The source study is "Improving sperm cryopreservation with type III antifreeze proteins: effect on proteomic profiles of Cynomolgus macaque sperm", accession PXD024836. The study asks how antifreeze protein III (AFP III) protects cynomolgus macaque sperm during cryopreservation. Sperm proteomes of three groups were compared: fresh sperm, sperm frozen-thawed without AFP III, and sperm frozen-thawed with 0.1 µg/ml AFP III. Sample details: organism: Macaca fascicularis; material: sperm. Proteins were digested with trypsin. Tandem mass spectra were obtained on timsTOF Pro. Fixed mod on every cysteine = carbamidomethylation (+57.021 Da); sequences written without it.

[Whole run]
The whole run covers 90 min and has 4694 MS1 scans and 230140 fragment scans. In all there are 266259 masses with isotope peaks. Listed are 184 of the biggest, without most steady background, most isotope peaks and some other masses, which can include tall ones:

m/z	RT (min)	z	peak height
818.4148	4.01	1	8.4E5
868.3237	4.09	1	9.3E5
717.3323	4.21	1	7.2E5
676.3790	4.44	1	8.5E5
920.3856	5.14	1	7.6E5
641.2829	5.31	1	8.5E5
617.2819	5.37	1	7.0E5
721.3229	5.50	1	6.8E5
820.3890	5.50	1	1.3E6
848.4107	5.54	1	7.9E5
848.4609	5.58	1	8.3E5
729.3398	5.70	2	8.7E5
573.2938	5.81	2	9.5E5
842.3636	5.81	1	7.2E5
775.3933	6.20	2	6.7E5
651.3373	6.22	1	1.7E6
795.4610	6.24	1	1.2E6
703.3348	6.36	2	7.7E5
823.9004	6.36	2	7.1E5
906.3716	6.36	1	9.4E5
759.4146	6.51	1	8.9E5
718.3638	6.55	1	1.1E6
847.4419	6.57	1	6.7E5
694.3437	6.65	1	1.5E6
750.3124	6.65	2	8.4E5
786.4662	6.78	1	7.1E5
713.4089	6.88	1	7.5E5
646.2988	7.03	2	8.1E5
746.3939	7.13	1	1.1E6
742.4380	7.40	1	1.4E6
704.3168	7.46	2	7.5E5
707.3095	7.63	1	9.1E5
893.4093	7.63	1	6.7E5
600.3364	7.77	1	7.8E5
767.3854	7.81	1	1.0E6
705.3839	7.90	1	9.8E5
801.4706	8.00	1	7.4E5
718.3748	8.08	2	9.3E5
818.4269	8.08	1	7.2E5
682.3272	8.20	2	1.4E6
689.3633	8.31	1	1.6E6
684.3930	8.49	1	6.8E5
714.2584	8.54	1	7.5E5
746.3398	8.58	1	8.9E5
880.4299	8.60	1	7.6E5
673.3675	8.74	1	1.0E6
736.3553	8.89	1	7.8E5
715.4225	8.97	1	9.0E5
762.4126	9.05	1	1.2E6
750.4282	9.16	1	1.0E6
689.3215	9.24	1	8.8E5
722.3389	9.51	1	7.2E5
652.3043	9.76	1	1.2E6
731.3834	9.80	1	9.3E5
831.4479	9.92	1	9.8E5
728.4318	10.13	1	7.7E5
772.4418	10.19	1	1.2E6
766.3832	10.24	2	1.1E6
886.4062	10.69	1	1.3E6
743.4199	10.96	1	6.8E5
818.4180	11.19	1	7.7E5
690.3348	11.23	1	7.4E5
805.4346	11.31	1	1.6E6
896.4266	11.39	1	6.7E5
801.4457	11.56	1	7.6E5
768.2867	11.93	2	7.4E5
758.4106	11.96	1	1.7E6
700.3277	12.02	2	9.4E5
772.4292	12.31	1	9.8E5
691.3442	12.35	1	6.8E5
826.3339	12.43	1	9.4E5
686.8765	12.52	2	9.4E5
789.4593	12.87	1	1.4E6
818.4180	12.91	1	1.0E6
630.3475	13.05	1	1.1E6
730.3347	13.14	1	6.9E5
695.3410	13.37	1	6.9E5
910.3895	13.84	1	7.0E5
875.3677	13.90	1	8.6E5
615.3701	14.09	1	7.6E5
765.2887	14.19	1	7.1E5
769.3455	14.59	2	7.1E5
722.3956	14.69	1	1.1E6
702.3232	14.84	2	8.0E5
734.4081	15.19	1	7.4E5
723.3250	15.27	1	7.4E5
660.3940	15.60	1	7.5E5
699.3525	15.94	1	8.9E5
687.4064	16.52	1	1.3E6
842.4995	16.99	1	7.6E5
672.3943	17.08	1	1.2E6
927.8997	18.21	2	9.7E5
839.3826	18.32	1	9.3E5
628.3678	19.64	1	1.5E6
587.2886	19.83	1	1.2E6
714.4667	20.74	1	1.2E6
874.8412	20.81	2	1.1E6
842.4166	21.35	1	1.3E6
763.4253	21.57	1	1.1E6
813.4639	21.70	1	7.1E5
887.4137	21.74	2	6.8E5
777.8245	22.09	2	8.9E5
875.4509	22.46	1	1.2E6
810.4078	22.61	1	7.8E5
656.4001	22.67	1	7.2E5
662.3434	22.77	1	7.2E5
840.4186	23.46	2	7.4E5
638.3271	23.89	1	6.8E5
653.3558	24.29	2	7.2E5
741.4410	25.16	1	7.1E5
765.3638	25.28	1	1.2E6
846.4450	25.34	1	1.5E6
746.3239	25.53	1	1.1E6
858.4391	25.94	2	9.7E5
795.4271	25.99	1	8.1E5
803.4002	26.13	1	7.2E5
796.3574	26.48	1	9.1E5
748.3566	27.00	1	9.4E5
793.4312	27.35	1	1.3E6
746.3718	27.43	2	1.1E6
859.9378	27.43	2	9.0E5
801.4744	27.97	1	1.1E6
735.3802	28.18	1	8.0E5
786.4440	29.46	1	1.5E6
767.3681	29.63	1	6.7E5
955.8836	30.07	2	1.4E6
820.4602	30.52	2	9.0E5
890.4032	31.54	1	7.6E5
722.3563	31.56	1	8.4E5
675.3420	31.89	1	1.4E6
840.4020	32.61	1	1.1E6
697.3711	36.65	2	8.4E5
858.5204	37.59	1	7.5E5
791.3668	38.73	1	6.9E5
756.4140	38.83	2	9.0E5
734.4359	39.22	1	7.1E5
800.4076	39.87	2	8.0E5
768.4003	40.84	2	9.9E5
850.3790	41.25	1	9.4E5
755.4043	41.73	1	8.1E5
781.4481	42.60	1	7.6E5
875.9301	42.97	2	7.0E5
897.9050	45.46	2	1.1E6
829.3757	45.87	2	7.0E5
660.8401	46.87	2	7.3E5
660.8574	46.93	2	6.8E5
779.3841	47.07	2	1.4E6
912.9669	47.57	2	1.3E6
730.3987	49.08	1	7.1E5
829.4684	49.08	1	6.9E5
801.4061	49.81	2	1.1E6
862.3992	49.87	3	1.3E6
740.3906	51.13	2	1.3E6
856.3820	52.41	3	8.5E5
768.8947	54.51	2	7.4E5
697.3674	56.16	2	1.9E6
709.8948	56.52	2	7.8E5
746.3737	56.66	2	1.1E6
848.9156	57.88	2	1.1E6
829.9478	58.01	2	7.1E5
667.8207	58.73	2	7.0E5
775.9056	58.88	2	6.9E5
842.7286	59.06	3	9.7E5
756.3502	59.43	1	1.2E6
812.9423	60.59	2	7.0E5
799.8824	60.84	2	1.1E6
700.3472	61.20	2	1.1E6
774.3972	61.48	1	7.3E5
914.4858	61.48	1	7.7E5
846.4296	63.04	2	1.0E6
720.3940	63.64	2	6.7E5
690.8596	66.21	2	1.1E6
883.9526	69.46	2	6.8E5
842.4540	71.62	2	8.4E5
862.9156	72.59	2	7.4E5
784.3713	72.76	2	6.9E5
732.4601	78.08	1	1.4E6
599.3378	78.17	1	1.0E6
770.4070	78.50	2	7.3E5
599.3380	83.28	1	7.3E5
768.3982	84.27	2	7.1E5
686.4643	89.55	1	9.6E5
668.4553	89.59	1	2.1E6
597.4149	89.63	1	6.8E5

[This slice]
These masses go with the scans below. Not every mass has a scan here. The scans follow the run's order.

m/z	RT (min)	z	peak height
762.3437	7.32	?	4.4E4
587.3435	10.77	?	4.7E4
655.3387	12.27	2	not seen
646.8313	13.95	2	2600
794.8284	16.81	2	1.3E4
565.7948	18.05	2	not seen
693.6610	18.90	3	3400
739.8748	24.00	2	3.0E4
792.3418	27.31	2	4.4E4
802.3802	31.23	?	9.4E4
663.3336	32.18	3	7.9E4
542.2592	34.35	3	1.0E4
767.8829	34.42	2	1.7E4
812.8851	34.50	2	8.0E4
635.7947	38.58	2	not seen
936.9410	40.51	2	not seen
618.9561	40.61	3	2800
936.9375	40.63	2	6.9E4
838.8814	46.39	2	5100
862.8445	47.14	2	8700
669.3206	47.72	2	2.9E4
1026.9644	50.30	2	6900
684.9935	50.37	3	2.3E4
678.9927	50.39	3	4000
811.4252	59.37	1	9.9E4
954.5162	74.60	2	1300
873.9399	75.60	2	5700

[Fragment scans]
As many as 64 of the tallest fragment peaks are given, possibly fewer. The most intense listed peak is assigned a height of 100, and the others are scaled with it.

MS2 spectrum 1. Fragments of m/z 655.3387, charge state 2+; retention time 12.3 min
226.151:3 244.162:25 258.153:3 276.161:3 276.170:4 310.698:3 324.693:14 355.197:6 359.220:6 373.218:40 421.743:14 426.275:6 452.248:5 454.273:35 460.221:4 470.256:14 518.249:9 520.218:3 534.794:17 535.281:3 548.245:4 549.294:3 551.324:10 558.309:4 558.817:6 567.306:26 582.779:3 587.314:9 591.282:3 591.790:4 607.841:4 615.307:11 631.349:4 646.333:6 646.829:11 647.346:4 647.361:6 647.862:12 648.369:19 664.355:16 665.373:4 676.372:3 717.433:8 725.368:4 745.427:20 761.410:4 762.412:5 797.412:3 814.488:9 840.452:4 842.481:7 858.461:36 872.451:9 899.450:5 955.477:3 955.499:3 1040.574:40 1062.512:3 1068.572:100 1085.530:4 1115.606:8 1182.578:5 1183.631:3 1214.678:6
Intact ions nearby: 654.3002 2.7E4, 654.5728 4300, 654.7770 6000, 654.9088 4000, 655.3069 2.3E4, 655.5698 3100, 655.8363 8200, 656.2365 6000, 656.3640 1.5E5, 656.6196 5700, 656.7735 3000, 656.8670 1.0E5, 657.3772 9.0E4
Fragment matches: b2 226.151, b3 355.197, y10-NH3++ 582.779, y10++ 591.282, precursor-H2O++ 646.333, precursor-NH3++ 646.829, y6 797.412, b8 899.450, y8 955.477, b9 1062.512
Shortlist: {"KPEGTICLYTK": "weak, 45%"}

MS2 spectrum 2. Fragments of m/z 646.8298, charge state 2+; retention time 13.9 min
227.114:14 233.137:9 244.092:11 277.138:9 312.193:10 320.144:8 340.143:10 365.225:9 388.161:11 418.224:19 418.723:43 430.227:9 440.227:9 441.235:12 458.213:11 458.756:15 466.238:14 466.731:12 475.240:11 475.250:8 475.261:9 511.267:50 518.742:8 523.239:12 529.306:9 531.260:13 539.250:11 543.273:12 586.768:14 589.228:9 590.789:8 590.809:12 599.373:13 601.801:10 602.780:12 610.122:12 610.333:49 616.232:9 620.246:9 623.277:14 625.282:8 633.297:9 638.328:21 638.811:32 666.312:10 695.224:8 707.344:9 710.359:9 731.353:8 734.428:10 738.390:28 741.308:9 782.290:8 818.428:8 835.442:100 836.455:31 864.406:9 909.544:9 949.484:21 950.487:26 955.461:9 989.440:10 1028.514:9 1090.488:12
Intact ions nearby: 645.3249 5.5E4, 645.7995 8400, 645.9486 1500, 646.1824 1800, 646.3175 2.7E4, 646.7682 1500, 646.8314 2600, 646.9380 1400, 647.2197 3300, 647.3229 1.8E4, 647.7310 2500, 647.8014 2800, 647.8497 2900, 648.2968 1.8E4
Fragment matches: y7++ 418.224, y3 440.227, y8-NH3++ 466.731, y8++ 475.250, y4 511.267, y5 610.333, y6 738.390, y7 835.442, y8 949.484, y8 13C 950.487
Shortlist: {"LTENPQVAQHR": "very strong, 99%"}

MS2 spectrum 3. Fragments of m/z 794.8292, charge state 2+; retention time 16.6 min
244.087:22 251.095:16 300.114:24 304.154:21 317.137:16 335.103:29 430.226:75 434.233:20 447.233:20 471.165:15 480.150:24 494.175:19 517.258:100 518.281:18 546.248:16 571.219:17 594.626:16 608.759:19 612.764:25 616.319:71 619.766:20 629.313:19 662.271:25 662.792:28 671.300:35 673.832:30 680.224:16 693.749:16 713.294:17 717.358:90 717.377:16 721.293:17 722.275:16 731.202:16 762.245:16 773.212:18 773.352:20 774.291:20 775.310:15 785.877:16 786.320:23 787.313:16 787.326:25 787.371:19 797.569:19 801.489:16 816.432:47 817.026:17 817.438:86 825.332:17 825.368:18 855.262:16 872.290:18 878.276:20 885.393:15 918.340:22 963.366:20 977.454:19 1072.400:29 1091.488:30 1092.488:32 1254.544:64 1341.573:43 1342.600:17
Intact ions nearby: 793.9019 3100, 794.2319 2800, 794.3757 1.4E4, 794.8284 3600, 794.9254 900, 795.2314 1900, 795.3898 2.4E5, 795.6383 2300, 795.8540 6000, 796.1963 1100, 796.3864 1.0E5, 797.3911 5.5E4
Fragment matches: internal SPD 300.114, b3 335.103, y4 430.226, b4-H2O 480.150, y5 517.258, y10++ 546.248, y6 616.319, y12-NH3++ 662.792, y12++ 671.300, y7 717.377, b6 773.212, precursor-NH3++ 786.320, y8 816.432, b7-NH3 855.262, b7 872.290, b9 1072.400, y10 1091.488, y10 13C 1092.488, y11 1254.544, y12 1341.573
Shortlist: {"SCSYN(+0.98)CVTVSPDAK": "very strong, 99%"}

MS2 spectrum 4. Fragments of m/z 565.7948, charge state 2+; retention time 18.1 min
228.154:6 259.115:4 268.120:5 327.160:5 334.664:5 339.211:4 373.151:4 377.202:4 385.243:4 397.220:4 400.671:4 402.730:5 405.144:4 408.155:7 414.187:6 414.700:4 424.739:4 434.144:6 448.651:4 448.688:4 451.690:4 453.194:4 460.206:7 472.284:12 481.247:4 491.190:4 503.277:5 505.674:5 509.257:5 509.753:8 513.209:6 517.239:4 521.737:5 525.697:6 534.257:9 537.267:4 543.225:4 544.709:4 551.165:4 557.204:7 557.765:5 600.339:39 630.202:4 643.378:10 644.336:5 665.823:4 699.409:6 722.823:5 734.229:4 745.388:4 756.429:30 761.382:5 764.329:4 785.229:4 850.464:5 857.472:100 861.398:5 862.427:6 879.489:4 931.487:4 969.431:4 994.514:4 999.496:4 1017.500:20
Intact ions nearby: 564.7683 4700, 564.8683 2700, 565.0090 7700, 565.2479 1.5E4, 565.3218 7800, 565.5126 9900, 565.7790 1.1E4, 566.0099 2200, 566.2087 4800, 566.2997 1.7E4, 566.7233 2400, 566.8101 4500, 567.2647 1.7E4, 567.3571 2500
Fragment matches: y4 472.284, y9++ 509.257, y5 600.339, y6 699.409, y7 756.429, y8 857.472, y9-H2O 999.496, y9 1017.500
Shortlist: {"ICTGVQSLPR": "very strong, 99%"}

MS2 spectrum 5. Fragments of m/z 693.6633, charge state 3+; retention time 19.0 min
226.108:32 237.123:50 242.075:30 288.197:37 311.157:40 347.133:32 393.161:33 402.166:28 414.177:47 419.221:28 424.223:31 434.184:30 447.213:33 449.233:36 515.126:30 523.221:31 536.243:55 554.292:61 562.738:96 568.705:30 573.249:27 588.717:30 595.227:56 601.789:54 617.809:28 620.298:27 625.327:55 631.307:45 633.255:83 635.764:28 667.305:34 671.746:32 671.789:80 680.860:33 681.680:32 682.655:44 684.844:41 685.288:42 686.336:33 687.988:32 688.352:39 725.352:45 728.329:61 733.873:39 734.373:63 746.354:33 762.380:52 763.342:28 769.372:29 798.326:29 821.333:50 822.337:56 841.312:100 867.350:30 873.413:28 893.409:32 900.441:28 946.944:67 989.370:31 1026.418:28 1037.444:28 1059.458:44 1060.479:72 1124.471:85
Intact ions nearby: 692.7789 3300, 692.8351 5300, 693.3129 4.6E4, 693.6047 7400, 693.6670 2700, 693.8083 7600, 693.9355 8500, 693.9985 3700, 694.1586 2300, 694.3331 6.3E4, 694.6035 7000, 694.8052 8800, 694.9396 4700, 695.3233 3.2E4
Fragment matches: b8-H2O++ 402.166, y4 554.292, b6-H2O 595.227, y5 625.327, precursor-NH3+++ 687.988, y13-NH3++ 725.352, y13++ 733.873, y13++ 13C 734.373, y6 762.380, b15++ 763.342, b8 821.333, y7-NH3 873.413, b17++ 893.409
Shortlist: {"STSSSYHAPAVTQHAPYFK": "strong, 90%"}

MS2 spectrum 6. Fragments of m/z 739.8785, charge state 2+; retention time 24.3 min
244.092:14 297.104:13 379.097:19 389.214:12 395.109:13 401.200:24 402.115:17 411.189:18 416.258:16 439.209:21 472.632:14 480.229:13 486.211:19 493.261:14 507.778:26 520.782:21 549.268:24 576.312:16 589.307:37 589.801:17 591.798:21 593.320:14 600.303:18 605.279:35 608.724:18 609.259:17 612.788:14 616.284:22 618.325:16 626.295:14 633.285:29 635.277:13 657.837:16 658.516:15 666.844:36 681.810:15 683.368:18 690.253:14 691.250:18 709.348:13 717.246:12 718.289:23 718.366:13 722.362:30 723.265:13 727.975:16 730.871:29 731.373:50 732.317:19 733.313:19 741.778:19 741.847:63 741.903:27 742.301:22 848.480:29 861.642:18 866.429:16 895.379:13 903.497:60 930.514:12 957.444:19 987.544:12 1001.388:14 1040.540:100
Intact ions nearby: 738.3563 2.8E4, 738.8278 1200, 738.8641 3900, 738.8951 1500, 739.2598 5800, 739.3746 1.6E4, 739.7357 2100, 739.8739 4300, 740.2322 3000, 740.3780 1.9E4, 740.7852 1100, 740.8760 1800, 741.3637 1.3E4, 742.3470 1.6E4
Fragment matches: y3 416.258, b4 439.209, y9++ 520.782, y10++ 589.307, b6 633.285, y12-NH3++ 657.837, precursor-H2O++ 730.871, precursor-NH3++ 731.373, y8 903.497
Shortlist: {"FPGHHGPVYALQR": "moderate, 65%"}

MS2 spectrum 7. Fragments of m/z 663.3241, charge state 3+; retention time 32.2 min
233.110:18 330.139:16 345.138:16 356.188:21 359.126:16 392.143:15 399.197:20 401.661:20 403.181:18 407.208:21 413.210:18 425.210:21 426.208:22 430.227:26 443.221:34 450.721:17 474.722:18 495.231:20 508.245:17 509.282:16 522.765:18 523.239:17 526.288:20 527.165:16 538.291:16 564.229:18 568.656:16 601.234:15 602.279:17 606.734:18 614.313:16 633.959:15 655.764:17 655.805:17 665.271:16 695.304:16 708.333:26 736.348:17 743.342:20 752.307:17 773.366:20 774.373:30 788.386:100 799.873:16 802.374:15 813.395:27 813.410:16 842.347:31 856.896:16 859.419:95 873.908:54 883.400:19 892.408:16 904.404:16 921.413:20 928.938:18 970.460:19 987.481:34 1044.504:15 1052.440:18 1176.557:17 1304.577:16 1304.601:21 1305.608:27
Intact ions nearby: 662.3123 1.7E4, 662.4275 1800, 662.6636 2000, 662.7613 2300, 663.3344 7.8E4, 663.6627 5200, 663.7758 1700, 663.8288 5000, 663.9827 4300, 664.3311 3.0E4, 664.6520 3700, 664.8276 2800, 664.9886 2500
Fragment matches: internal QNS 330.139, internal QES 345.138, b3 356.188, internal FDE 392.143, b4-H2O 425.210, b4 443.221, y4 526.288, b5-H2O 538.291, y12-NH3++ 708.333, y13++ 773.366, y6 788.386, b7 813.410, y7 859.419, y15++ 873.908, b8-NH3 883.400, b16++ 921.413, y16-H2O++ 928.938, y8-NH3 970.460, y8 987.481, y11 1304.601, y11 13C 1305.608
Shortlist: {"LQNSIQESTQAFDEHLK": "very strong, 99%"}

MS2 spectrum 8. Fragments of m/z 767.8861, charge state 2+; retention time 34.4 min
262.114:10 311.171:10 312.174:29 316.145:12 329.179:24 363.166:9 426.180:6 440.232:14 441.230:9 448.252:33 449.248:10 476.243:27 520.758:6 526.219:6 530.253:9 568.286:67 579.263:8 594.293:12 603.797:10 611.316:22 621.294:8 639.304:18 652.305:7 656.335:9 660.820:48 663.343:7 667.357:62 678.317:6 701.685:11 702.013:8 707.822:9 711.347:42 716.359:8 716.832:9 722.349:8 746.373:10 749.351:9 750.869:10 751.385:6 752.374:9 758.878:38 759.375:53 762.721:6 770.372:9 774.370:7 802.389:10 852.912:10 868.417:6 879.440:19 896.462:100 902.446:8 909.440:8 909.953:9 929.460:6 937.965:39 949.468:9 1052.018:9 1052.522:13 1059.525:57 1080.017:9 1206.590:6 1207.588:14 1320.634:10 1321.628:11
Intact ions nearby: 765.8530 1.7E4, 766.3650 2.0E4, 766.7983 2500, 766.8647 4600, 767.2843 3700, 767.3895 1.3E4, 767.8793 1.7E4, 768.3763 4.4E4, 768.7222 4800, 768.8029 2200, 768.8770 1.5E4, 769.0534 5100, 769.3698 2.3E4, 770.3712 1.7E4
Fragment matches: internal NF 262.114, b3-H2O 311.171, y2 312.174, b3 329.179, internal TNF 363.166, y3 440.232, a4 448.252, b4 476.243, y4 568.286, y9++ 603.797, a5 611.316, b5-H2O 621.294, b5 639.304, y10-NH3++ 652.305, y10++ 660.820, y5 667.357, y11++ 711.347, b6-H2O 749.351, y6-NH3 751.385, precursor-H2O++ 758.878, precursor-NH3++ 759.375, b7 868.417, y7-NH3 879.440, y7 896.462, b8-H2O 949.468, y8 1059.525, y9 1206.590, y10 1320.634, y10 13C 1321.628
Shortlist: {"LTNFYQTVQQHR": "very strong, 99%"}

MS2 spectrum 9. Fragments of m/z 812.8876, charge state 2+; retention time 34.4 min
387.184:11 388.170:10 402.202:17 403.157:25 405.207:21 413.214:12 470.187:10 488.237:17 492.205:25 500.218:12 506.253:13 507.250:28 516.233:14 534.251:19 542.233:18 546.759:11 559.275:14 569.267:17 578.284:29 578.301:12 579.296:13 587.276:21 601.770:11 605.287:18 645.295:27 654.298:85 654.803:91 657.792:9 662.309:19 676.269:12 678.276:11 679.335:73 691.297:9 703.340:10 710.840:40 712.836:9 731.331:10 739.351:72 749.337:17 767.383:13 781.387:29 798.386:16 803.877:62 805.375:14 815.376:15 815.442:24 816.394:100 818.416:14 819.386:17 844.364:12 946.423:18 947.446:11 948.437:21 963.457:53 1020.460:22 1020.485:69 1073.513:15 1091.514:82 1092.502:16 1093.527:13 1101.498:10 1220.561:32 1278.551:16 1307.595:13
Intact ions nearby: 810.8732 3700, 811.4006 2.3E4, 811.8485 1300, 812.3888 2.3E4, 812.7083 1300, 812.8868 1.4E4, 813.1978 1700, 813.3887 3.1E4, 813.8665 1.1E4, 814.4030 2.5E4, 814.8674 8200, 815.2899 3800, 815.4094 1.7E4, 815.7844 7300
Fragment matches: internal GLSE 387.184, b4 405.207, a5 506.253, y4 507.250, b5-H2O 516.233, b5 534.251, y5 578.284, b6-H2O 587.276, y11-H2O++ 601.770, b6 605.287, y12-H2O++ 645.295, y12++ 654.298, y12++ 13C 654.803, b7 662.309, y6 679.335, y13++ 710.840, y14++ 739.351, y7-H2O 798.386, precursor-H2O++ 803.877, y7 816.394, b9 946.423, y8 963.457, y9 1020.485, y10-H2O 1073.513, y10 1091.514, y11 1220.561, b12 1278.551, y12 1307.595
Shortlist: {"FGLSEAGFHTACVTK": "very strong, 99%"}

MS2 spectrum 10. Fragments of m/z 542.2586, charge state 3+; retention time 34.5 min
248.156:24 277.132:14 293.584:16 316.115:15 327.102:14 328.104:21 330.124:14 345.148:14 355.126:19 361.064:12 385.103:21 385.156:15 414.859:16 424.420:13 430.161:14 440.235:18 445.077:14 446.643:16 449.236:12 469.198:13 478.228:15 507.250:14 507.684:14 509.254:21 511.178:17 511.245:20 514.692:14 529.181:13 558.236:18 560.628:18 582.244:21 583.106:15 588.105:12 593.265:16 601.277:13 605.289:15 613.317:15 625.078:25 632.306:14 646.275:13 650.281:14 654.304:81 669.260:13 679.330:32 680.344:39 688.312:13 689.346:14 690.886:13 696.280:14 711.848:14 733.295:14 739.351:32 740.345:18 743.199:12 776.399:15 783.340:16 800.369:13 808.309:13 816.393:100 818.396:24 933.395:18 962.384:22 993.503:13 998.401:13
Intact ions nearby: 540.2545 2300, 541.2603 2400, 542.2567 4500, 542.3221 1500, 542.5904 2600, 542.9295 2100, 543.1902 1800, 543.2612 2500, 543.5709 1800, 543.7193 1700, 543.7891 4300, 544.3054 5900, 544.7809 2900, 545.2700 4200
Same neutral mass as scan 9, in a different charge state and at about the same time. The peaks in common include that scan's b6, y4, y6, y7, y12++ and y14++.
Fragment matches: y2 248.156, y4 507.250, b6 605.289, y12++ 654.304, y6 679.330, y14++ 739.351, y7 816.393
Shortlist: {"FGLSEAGFHTACVTK": "moderate, 75%"}

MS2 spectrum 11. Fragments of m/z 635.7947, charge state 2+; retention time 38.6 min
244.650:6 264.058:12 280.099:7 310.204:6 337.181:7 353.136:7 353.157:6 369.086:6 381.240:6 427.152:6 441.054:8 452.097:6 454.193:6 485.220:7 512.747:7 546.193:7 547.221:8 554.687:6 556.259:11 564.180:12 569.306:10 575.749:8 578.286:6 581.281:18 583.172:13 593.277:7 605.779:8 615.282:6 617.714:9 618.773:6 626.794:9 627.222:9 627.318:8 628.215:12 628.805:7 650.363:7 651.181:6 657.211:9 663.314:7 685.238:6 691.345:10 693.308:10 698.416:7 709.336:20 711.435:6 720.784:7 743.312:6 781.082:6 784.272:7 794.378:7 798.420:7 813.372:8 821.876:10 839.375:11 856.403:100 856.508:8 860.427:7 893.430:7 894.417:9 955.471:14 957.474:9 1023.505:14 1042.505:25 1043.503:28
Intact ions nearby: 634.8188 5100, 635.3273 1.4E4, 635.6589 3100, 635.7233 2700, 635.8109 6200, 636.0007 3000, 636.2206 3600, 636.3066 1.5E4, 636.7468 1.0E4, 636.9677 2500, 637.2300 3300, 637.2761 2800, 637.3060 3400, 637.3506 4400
Fragment matches: y8-H2O++ 512.747, y4 581.281, precursor-H2O++ 626.794, y5 709.336, y6-NH3 839.375, y6 856.403, y7 955.471, y8 1042.505, y8 13C 1043.503
Shortlist: {"NNSVFQWYGR": "very strong, 99%"}

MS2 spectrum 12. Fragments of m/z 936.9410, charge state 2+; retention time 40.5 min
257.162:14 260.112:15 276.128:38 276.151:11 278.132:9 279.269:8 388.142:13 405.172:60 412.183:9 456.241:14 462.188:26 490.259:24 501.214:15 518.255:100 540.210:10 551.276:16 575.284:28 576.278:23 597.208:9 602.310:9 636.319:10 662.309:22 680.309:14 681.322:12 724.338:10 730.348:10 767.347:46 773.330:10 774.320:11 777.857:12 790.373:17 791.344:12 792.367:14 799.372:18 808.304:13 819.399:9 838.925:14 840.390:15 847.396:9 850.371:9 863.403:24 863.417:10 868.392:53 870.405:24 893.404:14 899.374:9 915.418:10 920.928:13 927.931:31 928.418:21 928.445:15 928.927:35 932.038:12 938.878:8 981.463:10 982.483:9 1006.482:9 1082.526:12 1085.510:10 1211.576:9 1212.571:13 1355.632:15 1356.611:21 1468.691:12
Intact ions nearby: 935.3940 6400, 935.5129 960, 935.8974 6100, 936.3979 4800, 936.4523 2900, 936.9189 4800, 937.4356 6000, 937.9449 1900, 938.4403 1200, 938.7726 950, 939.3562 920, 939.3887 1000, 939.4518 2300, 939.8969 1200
Fragment matches: b2 276.128, b3-NH3 388.142, b3 405.172, a4 490.259, b4 518.255, y4 551.276, b5 575.284, b6 662.309, y5 680.309, y6 767.347, b7-H2O 773.330, b7-NH3 774.320, y14-H2O++ 790.373, b7 791.344, y14++ 799.372, y7-H2O 850.371, y15++ 863.417, y7 868.392, precursor-H2O++ 927.931, precursor-NH3++ 928.418, precursor-NH3++ 13C 928.927, y8 981.463, y9 1082.526, y10 1211.576, y12 1355.632, y13 1468.691
Shortlist: {"FQELGSETLTSEEFQK": "very strong, 99%"}

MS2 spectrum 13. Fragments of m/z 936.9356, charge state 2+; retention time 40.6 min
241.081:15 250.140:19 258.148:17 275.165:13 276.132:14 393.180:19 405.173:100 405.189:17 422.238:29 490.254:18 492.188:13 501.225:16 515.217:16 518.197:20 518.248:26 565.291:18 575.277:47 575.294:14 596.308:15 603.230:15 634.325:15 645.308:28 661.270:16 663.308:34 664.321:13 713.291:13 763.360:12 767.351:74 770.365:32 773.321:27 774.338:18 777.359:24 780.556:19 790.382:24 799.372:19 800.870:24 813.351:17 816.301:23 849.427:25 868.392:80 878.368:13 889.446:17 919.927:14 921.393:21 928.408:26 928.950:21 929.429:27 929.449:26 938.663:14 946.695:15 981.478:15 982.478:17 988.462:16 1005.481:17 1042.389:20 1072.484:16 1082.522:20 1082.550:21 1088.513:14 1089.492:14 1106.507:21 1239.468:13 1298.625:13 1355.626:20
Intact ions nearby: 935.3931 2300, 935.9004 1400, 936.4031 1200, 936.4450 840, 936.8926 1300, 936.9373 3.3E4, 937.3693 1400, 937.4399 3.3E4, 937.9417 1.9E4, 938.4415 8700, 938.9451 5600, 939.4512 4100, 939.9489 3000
Same precursor as scan 12 and at about the same time. Shared peaks include scan 12's b4, b5, y6, y7, y8, y9, y12 and y14++.
Fragment matches: y2-NH3 258.148, y2 275.165, b2 276.132, b3 405.173, y3 422.238, b4-NH3 501.225, b4 518.248, b5 575.277, y6 767.351, b7-NH3 774.338, y14-H2O++ 790.382, y14++ 799.372, y7 868.392, precursor-NH3++ 928.408, y8 981.478, y8 13C 982.478, b9-NH3 988.462, b9 1005.481, y9 1082.550, b10-H2O 1088.513, b10-NH3 1089.492, b10 1106.507, y11 1298.625, y12 1355.626
Shortlist: {"FQELGSETLTSEEFQK": "very strong, 99%"}

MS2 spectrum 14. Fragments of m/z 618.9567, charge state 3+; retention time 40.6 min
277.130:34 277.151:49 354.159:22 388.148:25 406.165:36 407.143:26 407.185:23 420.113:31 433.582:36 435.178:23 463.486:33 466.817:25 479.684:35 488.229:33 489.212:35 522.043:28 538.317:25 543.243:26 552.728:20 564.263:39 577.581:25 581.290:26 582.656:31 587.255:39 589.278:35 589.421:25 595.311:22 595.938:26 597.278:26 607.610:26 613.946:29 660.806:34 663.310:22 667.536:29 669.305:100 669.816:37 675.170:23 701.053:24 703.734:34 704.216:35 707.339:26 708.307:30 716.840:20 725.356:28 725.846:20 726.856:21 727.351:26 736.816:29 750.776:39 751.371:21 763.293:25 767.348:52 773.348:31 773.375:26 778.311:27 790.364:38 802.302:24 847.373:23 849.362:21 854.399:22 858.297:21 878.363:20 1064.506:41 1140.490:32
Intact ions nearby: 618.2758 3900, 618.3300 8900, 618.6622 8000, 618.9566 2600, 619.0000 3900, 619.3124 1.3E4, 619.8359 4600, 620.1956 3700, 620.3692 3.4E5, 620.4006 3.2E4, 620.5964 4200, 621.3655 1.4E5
Fragment matches: no assignments
Shortlist: no reliable match

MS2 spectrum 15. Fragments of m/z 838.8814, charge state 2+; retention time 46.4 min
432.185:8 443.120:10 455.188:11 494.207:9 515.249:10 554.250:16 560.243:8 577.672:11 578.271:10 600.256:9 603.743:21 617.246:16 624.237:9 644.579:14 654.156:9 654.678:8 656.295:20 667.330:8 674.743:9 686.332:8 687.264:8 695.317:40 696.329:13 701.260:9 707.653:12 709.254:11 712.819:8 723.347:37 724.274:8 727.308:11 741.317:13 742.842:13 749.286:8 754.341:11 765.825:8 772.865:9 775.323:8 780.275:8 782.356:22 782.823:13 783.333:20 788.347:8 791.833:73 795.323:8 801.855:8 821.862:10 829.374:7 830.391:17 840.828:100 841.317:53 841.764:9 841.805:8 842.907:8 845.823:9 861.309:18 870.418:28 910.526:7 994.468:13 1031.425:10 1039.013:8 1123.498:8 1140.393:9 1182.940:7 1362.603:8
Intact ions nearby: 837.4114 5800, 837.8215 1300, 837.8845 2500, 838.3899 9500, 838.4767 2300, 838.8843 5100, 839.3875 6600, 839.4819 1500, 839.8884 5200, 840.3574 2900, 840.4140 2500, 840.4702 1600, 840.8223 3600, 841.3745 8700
Fragment matches: b4 455.188, b5 554.250, y5 695.317, b7 754.341, y13-H2O++ 772.865, y8 994.468, y9 1123.498
Shortlist: {"NPDQVEADIGNYWR": "weak, 60%"}

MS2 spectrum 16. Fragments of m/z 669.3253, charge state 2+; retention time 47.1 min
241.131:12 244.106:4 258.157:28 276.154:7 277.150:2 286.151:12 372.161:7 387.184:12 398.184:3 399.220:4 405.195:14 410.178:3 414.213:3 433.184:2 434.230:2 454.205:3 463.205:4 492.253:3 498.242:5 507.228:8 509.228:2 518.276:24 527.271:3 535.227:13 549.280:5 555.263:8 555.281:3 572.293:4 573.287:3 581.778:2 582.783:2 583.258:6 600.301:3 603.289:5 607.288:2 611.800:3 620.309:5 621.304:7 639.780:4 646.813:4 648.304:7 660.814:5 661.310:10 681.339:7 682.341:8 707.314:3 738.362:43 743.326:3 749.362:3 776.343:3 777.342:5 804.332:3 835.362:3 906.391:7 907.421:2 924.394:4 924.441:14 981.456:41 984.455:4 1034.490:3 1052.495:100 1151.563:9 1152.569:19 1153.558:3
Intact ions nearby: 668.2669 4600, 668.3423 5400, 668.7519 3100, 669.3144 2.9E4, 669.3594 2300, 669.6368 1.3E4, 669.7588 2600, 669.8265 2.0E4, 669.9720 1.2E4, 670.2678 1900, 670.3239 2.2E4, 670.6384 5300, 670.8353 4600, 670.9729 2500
Fragment matches: internal GW 244.106, a2 258.157, y2 276.154, internal YI 277.150, b2 286.151, internal AGWG 372.161, y3-H2O 387.184, y3 405.195, b4 414.213, y7-NH3++ 454.205, y4 518.276, precursor-NH3++ 660.814, y5 681.339, y6 738.362, y7-NH3 907.421, y7 924.441, y8 981.456, y9-H2O 1034.490, y9 1052.495, y10 1151.563
Shortlist: {"WVAGWGYIEEK": "very strong, 99%"}

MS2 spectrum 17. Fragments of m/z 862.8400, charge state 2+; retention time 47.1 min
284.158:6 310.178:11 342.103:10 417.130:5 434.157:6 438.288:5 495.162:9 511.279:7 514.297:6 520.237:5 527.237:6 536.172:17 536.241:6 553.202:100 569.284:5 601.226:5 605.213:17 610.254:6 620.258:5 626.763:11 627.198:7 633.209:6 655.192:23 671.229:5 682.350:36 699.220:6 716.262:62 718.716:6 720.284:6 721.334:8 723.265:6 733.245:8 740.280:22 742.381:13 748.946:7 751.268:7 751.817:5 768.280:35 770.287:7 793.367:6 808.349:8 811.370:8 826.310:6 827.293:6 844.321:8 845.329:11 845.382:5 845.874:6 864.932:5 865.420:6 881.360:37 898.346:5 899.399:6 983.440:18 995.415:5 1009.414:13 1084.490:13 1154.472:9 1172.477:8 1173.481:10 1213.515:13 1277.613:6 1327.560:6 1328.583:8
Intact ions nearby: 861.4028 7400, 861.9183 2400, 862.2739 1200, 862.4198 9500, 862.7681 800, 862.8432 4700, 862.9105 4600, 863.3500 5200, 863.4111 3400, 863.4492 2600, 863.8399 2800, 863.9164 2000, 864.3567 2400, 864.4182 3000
Fragment matches: y2 342.103, internal DYIQ 520.237, y4-NH3 536.172, y4 553.202, b5 605.213, y5 716.262, a6 740.280, b6 768.280, y6-NH3 827.293, y6 844.321, b7 881.360, b8 1009.414, b9-H2O 1154.472, b9 1172.477, b9 13C 1173.481
Shortlist: {"ICDTDYIQYPNYC": "strong, 90%"}

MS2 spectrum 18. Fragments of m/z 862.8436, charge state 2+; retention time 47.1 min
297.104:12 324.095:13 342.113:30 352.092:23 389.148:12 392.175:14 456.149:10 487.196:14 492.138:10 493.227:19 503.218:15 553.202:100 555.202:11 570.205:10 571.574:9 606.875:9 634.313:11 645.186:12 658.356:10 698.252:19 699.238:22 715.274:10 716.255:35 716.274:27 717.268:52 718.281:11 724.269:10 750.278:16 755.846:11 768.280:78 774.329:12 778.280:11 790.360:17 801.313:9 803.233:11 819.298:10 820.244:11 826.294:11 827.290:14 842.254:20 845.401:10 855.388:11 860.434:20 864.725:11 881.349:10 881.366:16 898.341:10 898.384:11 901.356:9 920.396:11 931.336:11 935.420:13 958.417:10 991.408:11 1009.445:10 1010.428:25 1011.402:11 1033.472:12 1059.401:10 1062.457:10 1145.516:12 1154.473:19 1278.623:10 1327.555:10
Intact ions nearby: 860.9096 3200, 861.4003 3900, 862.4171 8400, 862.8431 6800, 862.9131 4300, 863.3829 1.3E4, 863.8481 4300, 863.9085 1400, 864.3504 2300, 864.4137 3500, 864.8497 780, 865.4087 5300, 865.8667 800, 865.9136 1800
Same precursor as scan 17 and at about the same time. The peaks in common include scan 17's b6, b7, y4 and y5.
Fragment matches: y2 342.113, b3 389.148, y3 456.149, internal CDTD 492.138, internal TDYI 493.227, y4 553.202, y5-NH3 699.238, y5 716.274, b6-H2O 750.278, b6 768.280, y6-NH3 827.290, b7 881.366, b8-H2O 991.408, b8 1009.445, b9-H2O 1154.473
Shortlist: {"ICDTDYIQYPNYC": "very strong, 99%"}

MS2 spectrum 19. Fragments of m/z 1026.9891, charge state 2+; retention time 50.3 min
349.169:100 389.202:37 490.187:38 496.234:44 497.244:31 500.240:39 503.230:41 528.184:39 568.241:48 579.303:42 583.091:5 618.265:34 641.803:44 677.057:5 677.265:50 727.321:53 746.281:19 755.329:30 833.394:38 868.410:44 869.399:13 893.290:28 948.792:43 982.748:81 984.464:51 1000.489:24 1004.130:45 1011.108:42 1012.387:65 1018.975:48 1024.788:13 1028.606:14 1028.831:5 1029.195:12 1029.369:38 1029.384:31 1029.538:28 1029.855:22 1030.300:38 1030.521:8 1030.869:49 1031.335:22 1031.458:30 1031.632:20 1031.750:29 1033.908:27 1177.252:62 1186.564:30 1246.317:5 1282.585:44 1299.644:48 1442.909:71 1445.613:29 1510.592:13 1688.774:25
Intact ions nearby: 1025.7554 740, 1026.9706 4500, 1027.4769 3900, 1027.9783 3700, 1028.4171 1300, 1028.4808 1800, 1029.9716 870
Fragment matches: y3 349.169, b4 389.202, y4 496.234, b6 618.265, b7 755.329, b8 868.410, y8 1000.489
Shortlist: {"STSLNDHLGQVEYIFSDK": "strong, 90%"}

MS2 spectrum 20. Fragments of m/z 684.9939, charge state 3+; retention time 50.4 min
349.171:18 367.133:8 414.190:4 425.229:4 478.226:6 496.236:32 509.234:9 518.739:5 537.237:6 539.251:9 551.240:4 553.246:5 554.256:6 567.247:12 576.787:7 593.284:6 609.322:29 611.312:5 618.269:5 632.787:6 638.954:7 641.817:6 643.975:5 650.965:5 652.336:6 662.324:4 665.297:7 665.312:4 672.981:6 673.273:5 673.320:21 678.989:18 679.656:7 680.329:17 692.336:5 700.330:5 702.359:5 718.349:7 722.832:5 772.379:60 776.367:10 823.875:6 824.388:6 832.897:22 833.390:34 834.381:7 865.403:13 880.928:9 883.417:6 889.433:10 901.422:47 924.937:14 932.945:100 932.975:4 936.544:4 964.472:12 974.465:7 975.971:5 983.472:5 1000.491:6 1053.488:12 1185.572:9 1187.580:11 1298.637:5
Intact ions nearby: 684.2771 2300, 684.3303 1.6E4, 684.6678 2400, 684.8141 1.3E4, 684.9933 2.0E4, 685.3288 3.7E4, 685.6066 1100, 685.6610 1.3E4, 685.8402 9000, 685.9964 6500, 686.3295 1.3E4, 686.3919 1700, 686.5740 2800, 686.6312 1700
Same neutral mass as scan 19, in a different charge state and at about the same time. Recurring here: scan 19's b6, y3, y4 and y8.
Fragment matches: y3 349.171, internal NDH 367.133, y4-H2O 478.226, y4 496.236, b10-NH3++ 518.739, b11++ 576.787, y10++ 593.284, y5 609.322, b6 618.269, b12-NH3++ 632.787, precursor-H2O+++ 678.989, y12++ 718.349, b13++ 722.832, y6 772.379, y14-H2O++ 823.875, y14-NH3++ 824.388, y14++ 832.897, y15-NH3++ 880.928, y7-H2O 883.417, y15++ 889.433, y7 901.422, y16++ 932.945, y17-H2O++ 974.465, y17++ 983.472, y8 1000.491, b10 1053.488, y10 1185.572, y11 1298.637
Shortlist: {"STSLNDHLGQVEYIFSDK": "very strong, 99%"}

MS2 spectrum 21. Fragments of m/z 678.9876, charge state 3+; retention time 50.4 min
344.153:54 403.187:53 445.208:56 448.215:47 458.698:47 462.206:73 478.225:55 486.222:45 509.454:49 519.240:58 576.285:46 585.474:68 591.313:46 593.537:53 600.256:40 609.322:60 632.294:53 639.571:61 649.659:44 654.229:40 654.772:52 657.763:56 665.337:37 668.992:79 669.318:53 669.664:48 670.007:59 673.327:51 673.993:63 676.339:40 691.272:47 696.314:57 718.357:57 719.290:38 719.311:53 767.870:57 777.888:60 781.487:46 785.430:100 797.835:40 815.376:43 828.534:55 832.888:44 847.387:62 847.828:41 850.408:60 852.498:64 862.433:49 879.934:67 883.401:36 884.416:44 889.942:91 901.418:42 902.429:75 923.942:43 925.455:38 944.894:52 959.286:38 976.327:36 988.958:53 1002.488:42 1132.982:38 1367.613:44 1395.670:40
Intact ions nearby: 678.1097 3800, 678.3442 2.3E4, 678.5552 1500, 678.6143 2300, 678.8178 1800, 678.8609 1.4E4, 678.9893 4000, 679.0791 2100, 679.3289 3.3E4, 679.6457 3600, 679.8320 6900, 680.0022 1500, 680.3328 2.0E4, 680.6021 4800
Fragment matches: b9-H2O++ 445.208, y4-H2O 478.225, y5-H2O 591.313, b6 600.256, y5 609.322, b12++ 632.294, precursor-NH3+++ 673.327, y12++ 718.357, b7-H2O 719.311, y14++ 832.888, b8 850.408, y7-H2O 883.401, y7 901.418, y16++ 923.942
Shortlist: {"STS(-18.01)LNDHLGQVEYIFSDK": "very weak, 30%"}

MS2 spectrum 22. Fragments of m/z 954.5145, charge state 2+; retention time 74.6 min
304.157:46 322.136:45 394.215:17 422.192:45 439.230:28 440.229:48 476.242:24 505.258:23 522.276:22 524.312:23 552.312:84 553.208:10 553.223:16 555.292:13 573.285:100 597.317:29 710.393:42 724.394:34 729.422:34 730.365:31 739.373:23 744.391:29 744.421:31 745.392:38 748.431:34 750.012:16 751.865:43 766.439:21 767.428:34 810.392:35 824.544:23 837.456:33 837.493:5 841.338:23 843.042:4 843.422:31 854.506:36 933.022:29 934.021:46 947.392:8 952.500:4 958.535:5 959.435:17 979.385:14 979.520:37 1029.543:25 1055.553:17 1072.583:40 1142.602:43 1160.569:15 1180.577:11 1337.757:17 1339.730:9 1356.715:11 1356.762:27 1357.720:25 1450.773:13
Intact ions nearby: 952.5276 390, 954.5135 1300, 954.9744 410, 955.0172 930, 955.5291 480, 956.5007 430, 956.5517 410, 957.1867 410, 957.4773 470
Fragment matches: b5-NH3 422.192, b5 439.230, a6 524.312, b6 552.312, y5-H2O 555.292, y5 573.285, y6 744.391, b8-H2O 748.431, b8 766.439, b9 837.493, b10 952.500, y10 1142.602, y12-NH3 1339.730, y12 1356.762, b14 1450.773
Shortlist: {"GGPNIITLADIVK(+43.01)DPVSR": "weak, 40%"}

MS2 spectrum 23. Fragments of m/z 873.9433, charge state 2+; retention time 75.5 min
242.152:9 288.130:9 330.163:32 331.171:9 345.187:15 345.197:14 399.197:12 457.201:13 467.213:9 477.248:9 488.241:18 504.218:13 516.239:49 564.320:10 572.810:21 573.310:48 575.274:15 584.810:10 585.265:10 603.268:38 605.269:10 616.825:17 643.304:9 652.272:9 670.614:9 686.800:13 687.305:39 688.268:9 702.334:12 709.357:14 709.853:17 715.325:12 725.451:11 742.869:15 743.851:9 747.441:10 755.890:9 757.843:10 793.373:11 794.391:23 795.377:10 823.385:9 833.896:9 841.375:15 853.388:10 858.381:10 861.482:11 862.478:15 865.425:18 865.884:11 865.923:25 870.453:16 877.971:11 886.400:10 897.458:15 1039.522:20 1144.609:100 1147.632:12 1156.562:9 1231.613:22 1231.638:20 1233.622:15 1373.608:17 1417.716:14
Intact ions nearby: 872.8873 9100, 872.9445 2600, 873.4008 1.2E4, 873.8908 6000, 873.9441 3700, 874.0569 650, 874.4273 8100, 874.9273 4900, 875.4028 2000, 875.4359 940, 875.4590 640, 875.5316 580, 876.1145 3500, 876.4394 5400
Fragment matches: b3 330.163, b4 516.239, y9++ 572.810, a5 575.274, b5-H2O 585.265, b5 603.268, y11++ 709.357, y11++ 13C 709.853, y6 747.441, y7 861.482, precursor-NH3++ 865.425, precursor-NH3++ 13C 865.923, b7 886.400, y9 1144.609, y10 1231.638, y11 1417.716
Shortlist: {"SLEWSPWNCILLTK": "strong, 90%"}

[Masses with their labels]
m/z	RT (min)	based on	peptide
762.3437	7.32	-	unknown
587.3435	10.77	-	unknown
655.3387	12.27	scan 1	KPEGTICLYTK (only a guess)
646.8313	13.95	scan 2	LTENPQVAQHR
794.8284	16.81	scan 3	SCSYN(+0.98)CVTVSPDAK
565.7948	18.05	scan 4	ICTGVQSLPR
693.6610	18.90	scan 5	STSSSYHAPAVTQHAPYFK
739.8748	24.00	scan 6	FPGHHGPVYALQR (uncertain)
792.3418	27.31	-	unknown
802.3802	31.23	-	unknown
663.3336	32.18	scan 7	LQNSIQESTQAFDEHLK
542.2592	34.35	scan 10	FGLSEAGFHTACVTK (uncertain)
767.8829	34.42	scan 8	LTNFYQTVQQHR
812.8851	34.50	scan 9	FGLSEAGFHTACVTK
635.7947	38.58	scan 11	NNSVFQWYGR
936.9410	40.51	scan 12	FQELGSETLTSEEFQK
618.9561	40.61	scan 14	unknown
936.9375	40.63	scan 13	FQELGSETLTSEEFQK
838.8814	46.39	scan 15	NPDQVEADIGNYWR (uncertain)
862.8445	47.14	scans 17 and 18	ICDTDYIQYPNYC
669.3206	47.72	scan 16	WVAGWGYIEEK
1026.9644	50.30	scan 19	STSLNDHLGQVEYIFSDK
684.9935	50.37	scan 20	STSLNDHLGQVEYIFSDK
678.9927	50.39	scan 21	STS(-18.01)LNDHLGQVEYIFSDK (only a guess)
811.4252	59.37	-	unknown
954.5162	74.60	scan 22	GGPNIITLADIVK(+43.01)DPVSR (only a guess)
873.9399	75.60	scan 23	SLEWSPWNCILLTK